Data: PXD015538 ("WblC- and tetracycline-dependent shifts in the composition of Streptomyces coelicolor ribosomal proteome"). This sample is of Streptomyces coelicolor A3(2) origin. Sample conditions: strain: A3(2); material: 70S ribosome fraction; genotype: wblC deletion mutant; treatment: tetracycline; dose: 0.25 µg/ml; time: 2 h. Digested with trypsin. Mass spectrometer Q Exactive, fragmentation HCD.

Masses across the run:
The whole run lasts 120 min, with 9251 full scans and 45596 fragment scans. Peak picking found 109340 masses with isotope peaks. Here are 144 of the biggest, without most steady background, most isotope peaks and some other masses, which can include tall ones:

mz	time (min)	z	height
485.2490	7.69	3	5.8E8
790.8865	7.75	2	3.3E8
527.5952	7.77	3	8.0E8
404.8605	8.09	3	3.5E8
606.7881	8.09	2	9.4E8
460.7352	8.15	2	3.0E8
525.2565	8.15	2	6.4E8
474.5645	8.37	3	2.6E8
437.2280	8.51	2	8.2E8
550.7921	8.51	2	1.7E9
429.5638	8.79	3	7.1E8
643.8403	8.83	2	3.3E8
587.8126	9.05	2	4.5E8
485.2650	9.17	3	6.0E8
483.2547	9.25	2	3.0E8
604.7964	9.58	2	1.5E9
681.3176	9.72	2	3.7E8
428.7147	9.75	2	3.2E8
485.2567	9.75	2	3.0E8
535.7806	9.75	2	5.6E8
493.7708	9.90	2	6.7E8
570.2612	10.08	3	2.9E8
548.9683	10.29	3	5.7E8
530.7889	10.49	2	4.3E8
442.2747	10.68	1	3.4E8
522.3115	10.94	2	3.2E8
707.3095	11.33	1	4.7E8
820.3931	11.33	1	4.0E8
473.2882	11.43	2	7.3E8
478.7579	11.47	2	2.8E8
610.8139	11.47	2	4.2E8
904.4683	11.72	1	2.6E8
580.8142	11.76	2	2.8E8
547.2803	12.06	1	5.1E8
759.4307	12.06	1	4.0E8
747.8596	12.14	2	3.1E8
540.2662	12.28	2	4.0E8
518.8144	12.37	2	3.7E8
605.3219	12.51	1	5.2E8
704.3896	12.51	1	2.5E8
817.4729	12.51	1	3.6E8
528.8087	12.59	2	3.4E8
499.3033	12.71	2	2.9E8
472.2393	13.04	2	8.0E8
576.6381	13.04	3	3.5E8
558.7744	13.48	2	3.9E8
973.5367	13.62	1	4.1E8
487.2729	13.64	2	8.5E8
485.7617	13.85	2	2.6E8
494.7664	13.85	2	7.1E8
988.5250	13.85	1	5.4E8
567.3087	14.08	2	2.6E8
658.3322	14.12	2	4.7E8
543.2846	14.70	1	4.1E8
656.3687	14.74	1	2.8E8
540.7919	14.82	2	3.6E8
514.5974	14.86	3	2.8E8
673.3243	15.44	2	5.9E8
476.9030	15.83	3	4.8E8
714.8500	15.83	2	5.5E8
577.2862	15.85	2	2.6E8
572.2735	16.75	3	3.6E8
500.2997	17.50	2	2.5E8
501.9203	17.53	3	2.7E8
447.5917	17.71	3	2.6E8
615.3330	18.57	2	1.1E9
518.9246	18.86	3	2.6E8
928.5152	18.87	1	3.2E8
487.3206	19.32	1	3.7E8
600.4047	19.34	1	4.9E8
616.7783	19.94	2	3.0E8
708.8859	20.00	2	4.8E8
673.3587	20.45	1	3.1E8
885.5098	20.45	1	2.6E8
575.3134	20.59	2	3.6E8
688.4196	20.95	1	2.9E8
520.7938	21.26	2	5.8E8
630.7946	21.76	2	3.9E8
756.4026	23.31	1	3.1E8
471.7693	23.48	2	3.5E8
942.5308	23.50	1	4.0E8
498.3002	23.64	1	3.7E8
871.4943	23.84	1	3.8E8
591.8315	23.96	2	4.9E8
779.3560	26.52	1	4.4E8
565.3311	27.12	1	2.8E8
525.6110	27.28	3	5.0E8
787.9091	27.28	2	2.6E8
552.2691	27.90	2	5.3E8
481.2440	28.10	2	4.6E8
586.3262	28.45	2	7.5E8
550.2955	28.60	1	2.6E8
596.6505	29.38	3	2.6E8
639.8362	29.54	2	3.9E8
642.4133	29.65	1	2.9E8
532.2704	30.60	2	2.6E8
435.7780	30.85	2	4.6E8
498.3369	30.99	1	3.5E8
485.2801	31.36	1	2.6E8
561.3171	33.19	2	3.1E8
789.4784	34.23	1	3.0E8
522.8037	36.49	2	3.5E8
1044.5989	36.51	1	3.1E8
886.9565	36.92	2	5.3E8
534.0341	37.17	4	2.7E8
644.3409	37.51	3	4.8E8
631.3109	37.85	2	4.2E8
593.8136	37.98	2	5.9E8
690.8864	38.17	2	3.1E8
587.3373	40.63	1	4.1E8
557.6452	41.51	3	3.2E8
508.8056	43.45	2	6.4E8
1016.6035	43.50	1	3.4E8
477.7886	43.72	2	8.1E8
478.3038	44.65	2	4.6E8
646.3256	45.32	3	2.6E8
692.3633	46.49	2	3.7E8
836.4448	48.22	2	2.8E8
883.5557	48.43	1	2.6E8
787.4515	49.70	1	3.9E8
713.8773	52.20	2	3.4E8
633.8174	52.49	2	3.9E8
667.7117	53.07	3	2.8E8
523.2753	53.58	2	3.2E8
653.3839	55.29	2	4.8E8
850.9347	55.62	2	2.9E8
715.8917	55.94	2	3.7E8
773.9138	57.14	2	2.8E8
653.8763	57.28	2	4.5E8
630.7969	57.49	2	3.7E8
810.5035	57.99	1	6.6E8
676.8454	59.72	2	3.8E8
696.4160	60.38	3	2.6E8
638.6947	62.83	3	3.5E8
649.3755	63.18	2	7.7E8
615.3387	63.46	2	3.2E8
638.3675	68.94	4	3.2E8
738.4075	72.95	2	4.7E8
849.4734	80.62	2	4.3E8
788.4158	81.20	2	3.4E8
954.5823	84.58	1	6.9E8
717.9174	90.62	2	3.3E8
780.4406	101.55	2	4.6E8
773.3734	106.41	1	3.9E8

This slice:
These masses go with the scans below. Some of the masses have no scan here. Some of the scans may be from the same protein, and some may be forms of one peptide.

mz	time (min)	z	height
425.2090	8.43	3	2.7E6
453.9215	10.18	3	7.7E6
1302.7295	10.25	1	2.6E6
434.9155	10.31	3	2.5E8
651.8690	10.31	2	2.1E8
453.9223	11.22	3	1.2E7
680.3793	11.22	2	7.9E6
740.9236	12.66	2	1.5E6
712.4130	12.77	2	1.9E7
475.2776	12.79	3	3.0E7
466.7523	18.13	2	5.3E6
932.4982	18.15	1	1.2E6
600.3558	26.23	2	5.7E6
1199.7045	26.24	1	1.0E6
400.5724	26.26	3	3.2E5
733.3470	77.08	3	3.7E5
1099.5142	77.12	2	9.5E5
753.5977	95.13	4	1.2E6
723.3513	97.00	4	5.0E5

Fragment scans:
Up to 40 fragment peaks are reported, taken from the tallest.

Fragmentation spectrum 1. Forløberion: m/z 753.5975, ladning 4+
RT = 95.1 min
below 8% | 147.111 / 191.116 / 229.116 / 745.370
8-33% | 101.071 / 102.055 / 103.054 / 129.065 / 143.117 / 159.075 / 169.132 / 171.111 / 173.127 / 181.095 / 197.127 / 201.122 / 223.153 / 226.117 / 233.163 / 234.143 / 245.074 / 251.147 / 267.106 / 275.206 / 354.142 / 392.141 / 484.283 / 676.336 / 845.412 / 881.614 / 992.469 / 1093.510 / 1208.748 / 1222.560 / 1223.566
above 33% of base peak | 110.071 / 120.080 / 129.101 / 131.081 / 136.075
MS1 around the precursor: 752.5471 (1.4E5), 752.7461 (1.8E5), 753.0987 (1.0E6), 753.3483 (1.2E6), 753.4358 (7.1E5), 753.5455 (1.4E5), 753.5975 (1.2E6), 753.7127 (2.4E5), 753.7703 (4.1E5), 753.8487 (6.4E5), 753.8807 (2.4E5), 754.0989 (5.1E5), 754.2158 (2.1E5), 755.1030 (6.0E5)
Best candidate: SALTEHSSQGGDIDEFIETFTMEHISK with an M+2 precursor (confidence 0.90)
Fragment matches: 101.07 is Imm-Q, 102.06 is Imm-E, 110.07 is Imm-H, 120.08 is Imm-F, 129.10 is y1-H2O+, 131.08 is a2+, 147.11 is y1+, 159.08 is b2+, 234.14 is y2+, 392.14 is int(DEF), 484.28 is y4+, 845.41 is y7+, 992.47 is y8+, 1222.56 is y10+, 1223.57 is y10+ 13C

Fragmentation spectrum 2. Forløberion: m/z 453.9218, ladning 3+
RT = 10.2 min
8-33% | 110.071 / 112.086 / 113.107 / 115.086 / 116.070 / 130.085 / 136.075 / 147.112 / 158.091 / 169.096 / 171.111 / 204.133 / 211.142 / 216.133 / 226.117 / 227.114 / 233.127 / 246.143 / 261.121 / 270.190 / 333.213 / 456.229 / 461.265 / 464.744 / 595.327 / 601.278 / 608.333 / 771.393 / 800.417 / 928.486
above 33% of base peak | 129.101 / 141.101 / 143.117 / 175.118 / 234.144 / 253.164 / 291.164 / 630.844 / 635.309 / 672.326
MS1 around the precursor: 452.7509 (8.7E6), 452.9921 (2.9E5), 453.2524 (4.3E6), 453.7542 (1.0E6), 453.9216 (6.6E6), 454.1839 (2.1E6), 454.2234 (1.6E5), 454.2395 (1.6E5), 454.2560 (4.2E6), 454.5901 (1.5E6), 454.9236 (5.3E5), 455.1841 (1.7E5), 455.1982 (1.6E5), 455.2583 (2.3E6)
Best candidate: VASRELDK[+57.0215]AVSK (confidence 0.60)
Fragment matches: 112.09 is Imm-R-NH3, 129.10 is y1-H2O+, 130.09 is y1-NH3+, 143.12 is a2+, 147.11 is y1+, 171.11 is b2+, 216.13 is y2-H2O+, 234.14 is y2+, 333.21 is y3+, 595.33 is y10++, 630.84 is y11++, 771.39 is b7+

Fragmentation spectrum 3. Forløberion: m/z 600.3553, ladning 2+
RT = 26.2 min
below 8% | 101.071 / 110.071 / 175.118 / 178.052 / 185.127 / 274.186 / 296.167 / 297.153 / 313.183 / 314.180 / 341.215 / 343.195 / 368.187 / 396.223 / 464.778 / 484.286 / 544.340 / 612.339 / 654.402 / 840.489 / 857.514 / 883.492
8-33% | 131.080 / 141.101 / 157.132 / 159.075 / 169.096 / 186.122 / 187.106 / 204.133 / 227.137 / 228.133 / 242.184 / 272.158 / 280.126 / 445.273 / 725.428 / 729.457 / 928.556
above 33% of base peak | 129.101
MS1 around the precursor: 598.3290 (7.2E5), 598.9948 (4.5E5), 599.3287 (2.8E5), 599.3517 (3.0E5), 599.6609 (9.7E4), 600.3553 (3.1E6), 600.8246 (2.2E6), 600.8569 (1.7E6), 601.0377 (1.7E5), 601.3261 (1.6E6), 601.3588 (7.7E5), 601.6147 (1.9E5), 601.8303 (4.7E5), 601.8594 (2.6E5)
Best candidate: SALAQK[+57.0215]VGALKG (confidence 0.90)
Fragment matches: 101.07 is Imm-Q, 131.08 is a2+, 159.08 is b2+, 186.12 is y2-H2O+, 187.11 is y2-NH3+, 204.13 is y2+, 228.13 is int(VGA), 272.16 is b3+, 313.18 is int(LAQ), 341.22 is int(VGAL), 343.20 is b4+, 445.27 is y5+, 464.78 is y9++, 484.29 is int(AQK[+57.0215]V), 544.34 is y6+, 729.46 is y7+, 840.49 is y8-NH3+, 857.51 is y8+, 883.49 is b9+, 928.56 is y9+

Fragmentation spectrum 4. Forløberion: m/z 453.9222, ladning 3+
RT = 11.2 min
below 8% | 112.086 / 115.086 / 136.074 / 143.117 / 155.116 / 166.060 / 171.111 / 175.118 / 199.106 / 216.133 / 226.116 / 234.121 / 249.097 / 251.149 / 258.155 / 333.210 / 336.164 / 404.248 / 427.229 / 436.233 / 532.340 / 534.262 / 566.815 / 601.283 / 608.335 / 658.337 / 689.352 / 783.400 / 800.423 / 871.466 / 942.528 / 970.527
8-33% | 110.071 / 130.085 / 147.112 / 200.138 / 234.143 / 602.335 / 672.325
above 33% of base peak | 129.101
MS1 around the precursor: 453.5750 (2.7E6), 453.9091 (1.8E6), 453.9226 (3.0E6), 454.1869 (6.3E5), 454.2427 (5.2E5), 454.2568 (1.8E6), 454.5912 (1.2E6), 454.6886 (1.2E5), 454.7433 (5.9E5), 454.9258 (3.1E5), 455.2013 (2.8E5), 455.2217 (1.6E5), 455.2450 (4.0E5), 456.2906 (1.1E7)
Best candidate: [+57.0215]-VASRELDKAVSK (confidence 0.90)
Fragment matches: 112.09 is Imm-R-NH3, 129.10 is a1+, 130.09 is y1-NH3+, 143.12 is int(AV-CO), 147.11 is y1+, 171.11 is int(AV), 200.14 is a2+, 216.13 is y2-H2O+, 234.14 is y2+, 333.21 is y3+, 404.25 is y4+, 532.34 is y5+, 566.82 is y10++, 602.34 is y11++

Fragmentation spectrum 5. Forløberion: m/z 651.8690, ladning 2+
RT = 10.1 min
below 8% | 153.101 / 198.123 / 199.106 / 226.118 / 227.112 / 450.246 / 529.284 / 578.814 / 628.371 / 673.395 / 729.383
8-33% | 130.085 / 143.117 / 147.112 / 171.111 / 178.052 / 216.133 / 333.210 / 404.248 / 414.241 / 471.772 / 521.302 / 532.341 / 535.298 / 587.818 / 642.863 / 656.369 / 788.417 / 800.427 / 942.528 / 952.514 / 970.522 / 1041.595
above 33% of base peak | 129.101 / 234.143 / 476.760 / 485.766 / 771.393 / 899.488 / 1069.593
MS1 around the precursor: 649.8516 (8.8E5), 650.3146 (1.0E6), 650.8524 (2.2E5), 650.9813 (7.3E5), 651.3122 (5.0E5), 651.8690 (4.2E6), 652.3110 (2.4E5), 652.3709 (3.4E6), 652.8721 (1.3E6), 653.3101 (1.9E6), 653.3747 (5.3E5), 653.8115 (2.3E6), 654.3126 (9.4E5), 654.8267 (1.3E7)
Against scan 4, the neutral mass is about 57.02 Da lighter. Shared peaks include that scan's y1+, y2+, y3+, y4+ and y5+.
Best candidate: VASRELDKAVSK (confidence 0.99)
Fragment matches: 129.10 is y1-H2O+, 130.09 is y1-NH3+, 143.12 is a2+, 147.11 is y1+, 153.10 is b2-H2O+, 171.11 is b2+, 216.13 is y2-H2O+, 234.14 is y2+, 333.21 is y3+, 404.25 is y4+, 414.24 is b4+, 450.25 is b8++, 476.76 is b9-H2O++, 485.77 is b9++, 532.34 is y5+, 535.30 is b10++, 578.81 is b11++, 628.37 is a6+, 642.86 is parent-H2O++, 656.37 is b6+, 771.39 is b7+, 899.49 is b8+, 942.53 is a9+, 952.51 is b9-H2O+, 970.52 is b9+, 1041.60 is a10+, 1069.59 is b10+

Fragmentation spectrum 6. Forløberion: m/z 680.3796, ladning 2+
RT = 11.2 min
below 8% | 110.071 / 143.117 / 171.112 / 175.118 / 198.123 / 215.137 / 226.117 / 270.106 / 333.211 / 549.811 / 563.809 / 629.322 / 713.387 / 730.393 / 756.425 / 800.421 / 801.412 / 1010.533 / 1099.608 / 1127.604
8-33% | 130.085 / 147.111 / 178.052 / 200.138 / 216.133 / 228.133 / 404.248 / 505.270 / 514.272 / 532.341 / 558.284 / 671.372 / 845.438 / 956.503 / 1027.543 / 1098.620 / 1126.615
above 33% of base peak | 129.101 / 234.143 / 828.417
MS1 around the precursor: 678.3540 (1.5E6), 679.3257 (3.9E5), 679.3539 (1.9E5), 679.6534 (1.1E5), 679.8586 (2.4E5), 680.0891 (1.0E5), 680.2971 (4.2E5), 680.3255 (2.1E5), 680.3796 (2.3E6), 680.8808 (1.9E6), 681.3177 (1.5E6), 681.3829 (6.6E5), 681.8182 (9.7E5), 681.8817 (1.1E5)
Same neutral mass as scan 4, at another charge and at about the same time. The peaks in common include scan 4's y1+, y2+, y3+, y4+ and y5+.
Best candidate: [+57.0215]-VASRELDKAVSK (confidence 0.70)
Fragment matches: 129.10 is a1+, 130.09 is y1-NH3+, 143.12 is int(AV-CO), 147.11 is y1+, 171.11 is int(AV), 200.14 is a2+, 216.13 is y2-H2O+, 228.13 is b2+, 234.14 is y2+, 333.21 is y3+, 404.25 is y4+, 505.27 is b9-H2O++, 514.27 is b9++, 532.34 is y5+, 563.81 is b10++, 671.37 is parent-H2O++, 713.39 is b6+, 800.42 is a7+, 828.42 is b7+, 956.50 is b8+, 1027.54 is b9+, 1098.62 is a10+, 1126.62 is b10+

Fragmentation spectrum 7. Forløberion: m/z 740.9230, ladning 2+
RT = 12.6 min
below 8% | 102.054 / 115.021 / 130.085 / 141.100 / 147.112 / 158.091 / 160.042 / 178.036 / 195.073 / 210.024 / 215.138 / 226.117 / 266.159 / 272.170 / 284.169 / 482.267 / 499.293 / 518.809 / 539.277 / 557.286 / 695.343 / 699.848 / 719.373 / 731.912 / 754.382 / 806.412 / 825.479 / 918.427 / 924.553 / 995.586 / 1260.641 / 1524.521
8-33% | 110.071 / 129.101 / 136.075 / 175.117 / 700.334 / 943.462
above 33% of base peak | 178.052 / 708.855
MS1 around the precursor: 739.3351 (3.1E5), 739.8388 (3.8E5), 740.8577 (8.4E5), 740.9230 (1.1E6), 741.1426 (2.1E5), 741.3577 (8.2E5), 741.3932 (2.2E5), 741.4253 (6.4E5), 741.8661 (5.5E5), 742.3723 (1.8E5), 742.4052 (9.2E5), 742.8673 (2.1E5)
Best candidate: ELDKAVSK[+57.0215]GVIHK (confidence 0.35)
Fragment matches: 102.05 is a1+, 110.07 is Imm-H, 129.10 is y1-H2O+, 130.09 is y1-NH3+, 147.11 is y1+, 215.14 is a2+, 266.16 is y2-H2O+, 284.17 is y2+, 539.28 is b5-H2O+, 557.29 is b5+, 731.91 is parent-H2O++, 825.48 is y7+, 924.55 is y8+, 995.59 is y9+

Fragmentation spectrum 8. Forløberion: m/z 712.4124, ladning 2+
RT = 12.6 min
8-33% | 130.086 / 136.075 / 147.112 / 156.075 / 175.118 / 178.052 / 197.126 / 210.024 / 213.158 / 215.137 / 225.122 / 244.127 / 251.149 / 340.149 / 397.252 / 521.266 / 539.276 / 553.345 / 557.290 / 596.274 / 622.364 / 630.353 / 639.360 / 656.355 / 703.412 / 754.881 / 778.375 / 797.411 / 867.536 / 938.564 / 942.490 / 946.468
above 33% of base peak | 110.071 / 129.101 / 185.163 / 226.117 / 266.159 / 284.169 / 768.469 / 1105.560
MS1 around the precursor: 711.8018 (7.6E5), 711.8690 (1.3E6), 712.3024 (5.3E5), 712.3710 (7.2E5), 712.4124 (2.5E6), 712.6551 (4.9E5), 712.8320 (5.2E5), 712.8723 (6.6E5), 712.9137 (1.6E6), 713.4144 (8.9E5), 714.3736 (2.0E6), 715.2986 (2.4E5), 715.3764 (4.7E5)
Best candidate: ELDKAVSKGVIHK (confidence 0.99)
Fragment matches: 110.07 is Imm-H, 129.10 is y1-H2O+, 130.09 is y1-NH3+, 147.11 is y1+, 185.16 is int(VI-CO), 213.16 is int(VI), 215.14 is a2+, 225.12 is b2-H2O+, 244.13 is int(DK), 251.15 is int(IH), 266.16 is y2-H2O+, 284.17 is y2+, 340.15 is b3-H2O+, 397.25 is y3+, 539.28 is b5-H2O+, 553.35 is y5+, 557.29 is b5+, 630.35 is b12-H2O++, 639.36 is b12++, 656.36 is b6+, 703.41 is parent-H2O++, 768.47 is y7+, 867.54 is y8+, 938.56 is y9+

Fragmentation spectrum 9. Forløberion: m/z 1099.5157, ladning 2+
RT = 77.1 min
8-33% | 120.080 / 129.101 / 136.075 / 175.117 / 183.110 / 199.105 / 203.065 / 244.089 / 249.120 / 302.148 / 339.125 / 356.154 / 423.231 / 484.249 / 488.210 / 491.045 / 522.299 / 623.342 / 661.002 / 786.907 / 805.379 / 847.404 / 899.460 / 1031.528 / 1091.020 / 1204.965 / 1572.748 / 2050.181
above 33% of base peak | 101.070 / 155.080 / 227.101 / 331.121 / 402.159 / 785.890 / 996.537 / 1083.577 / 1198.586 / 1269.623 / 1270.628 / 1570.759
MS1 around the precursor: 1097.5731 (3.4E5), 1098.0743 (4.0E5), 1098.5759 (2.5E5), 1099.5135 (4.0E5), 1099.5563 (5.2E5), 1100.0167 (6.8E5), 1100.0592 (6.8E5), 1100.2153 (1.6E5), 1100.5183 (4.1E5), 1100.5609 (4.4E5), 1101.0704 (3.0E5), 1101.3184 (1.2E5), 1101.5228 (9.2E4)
Best candidate: SDQAPEPGFADSPYITVTFR (confidence 0.99)
Fragment matches: 101.07 is Imm-Q, 120.08 is Imm-F, 136.08 is Imm-Y, 155.08 is int(PG), 175.12 is y1+, 199.11 is int(PE-CO), 203.07 is b2+, 227.10 is int(PE), 244.09 is int(DQ), 249.12 is int(TF), 302.15 is int(PGF), 331.12 is b3+, 402.16 is b4+, 423.23 is y3+, 488.21 is int(PGFAD), 522.30 is y4+, 623.34 is y5+, 785.89 is y14++, 996.54 is y8+, 1083.58 is y9+, 1091.02 is parent-NH3++, 1198.59 is y10+, 1269.62 is y11+, 1270.63 is y11+ 13C, 1570.76 is y14+

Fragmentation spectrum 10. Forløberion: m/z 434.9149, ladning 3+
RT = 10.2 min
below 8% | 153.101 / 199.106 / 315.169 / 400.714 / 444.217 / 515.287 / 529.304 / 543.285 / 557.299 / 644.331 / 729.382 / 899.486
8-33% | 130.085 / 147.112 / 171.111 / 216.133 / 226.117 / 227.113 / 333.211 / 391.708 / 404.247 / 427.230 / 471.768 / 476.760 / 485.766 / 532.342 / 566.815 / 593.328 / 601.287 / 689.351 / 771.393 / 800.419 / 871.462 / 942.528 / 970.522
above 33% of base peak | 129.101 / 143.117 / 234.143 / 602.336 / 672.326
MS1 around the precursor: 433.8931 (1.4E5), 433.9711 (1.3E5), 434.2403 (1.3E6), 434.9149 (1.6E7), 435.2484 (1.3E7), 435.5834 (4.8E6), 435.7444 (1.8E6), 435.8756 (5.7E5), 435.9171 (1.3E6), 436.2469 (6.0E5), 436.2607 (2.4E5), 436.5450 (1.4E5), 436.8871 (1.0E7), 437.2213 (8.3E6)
Same neutral mass as scan 5, at another charge and at about the same time. Recurring here: that scan's b8+, b9+, b9++, y1+, y2+, y3+, y4+ and y5+.
Best candidate: VASRELDKAVSK (confidence 0.99)
Fragment matches: 129.10 is y1-H2O+, 130.09 is y1-NH3+, 143.12 is a2+, 147.11 is y1+, 153.10 is b2-H2O+, 171.11 is b2+, 216.13 is y2-H2O+, 234.14 is y2+, 333.21 is y3+, 404.25 is y4+, 444.22 is int(ASRE), 476.76 is b9-H2O++, 485.77 is b9++, 515.29 is a5+, 532.34 is y5+, 543.29 is b5+, 566.82 is y10++, 593.33 is y11-H2O++, 602.34 is y11++, 771.39 is b7+, 899.49 is b8+, 942.53 is a9+, 970.52 is b9+

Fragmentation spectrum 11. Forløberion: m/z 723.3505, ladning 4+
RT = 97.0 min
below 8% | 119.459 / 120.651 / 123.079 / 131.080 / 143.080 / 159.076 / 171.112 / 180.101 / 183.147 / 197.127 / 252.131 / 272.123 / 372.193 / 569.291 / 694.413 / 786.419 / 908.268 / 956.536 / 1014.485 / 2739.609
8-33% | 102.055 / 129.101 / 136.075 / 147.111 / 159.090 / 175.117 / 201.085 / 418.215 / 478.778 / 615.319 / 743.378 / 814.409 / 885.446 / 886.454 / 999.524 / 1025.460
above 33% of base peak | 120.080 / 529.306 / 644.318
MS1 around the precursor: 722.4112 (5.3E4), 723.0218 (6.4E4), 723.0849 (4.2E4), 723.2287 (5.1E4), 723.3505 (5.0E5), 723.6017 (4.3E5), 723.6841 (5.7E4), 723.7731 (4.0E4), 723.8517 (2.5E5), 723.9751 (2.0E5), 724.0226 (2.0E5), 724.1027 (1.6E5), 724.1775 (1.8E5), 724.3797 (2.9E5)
Best candidate: RFNPEVAAEATWEDFQLEIDPKER (confidence 0.90)
Fragment matches: 102.06 is Imm-E, 120.08 is Imm-F, 143.08 is int(AA), 159.09 is Imm-W, 171.11 is int(VA), 175.12 is y1+, 201.09 is int(AE), 272.12 is int(AAE), 372.19 is b6++, 418.22 is b3+, 529.31 is y4+, 644.32 is b5+, 743.38 is b6+, 786.42 is a7+, 814.41 is b7+, 885.45 is b8+, 886.45 is y7+, 999.52 is y8+, 1014.49 is b9+

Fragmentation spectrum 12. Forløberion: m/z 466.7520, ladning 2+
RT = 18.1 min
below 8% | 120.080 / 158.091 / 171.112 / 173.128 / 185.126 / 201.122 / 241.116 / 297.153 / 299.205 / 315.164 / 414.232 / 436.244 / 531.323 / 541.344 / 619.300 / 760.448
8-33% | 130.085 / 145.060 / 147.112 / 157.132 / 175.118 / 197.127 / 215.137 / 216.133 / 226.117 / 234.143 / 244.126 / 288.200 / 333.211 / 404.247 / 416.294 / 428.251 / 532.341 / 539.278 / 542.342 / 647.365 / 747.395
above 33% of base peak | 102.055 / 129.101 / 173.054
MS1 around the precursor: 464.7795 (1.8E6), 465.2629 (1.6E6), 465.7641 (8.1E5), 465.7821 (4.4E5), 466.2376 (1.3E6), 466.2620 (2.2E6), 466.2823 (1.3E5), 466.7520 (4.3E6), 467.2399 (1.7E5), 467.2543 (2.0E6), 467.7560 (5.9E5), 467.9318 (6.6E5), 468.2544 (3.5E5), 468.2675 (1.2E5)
Compared with scan 10, the neutral mass is about 370.23 Da lighter. The peaks in common include that scan's y1+, y2+, y3+, y4+ and y5+. Shifted by that mass: scan 10's b5+ to 173.05 (b1+ here).
Best candidate: [+43.0058]-ELDKAVSK (confidence 0.90)
Fragment matches: 102.06 is Imm-E, 129.10 is y1-H2O+, 130.09 is y1-NH3+, 145.06 is a1+, 147.11 is y1+, 173.05 is b1+, 216.13 is y2-H2O+, 234.14 is y2+, 299.21 is int(KAV), 315.16 is int(DKA), 333.21 is y3+, 404.25 is y4+, 414.23 is int(DKAV), 532.34 is y5+, 647.37 is y6+, 760.45 is y7+

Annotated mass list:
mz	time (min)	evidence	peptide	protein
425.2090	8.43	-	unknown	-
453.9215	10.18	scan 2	VASRELDK[+57.0215]AVSK (uncertain)	rpsT, if the peptide is right
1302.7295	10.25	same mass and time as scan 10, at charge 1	VASRELDKAVSK	rpsT
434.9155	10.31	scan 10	VASRELDKAVSK	rpsT
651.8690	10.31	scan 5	VASRELDKAVSK	rpsT
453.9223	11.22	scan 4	[+57.0215]-VASRELDKAVSK	rpsT
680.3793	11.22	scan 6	[+57.0215]-VASRELDKAVSK (uncertain)	rpsT, if the peptide is right
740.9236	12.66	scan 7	ELDKAVSK[+57.0215]GVIHK (only a guess)	rpsT, if the peptide is right
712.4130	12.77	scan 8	ELDKAVSKGVIHK	rpsT
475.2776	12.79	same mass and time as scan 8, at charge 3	ELDKAVSKGVIHK	rpsT
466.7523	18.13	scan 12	[+43.0058]-ELDKAVSK	rpsT
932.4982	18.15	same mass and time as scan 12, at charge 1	[+43.0058]-ELDKAVSK	rpsT
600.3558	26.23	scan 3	SALAQK[+57.0215]VGALKG	rpsT
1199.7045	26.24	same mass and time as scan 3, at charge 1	SALAQK[+57.0215]VGALKG	rpsT
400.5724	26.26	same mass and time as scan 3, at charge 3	SALAQK[+57.0215]VGALKG	rpsT
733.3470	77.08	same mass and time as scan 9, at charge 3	SDQAPEPGFADSPYITVTFR	dhsB
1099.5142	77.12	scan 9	SDQAPEPGFADSPYITVTFR	dhsB
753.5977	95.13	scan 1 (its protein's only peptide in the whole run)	SALTEHSSQGGDIDEFIETFTMEHISK with an M+2 precursor	uppS2 (rests on one peptide)
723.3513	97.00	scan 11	RFNPEVAAEATWEDFQLEIDPKER	dhsB

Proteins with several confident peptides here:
- Scans 3, 4, 5, 8, 10 and 12: 4 peptides of Small ribosomal subunit protein bS20 (rpsT, Q9RDM3). These scans cover residues 53-69 and 77-88 of its 88 residues. Scans 2, 6 and 7 may belong here too.
- Scans 9 and 11: 2 peptides of Succinate dehydrogenase iron-sulfur subunit (dhsB, Q9KZ91). These scans cover residues 9-28 and 31-54 of its 257 residues.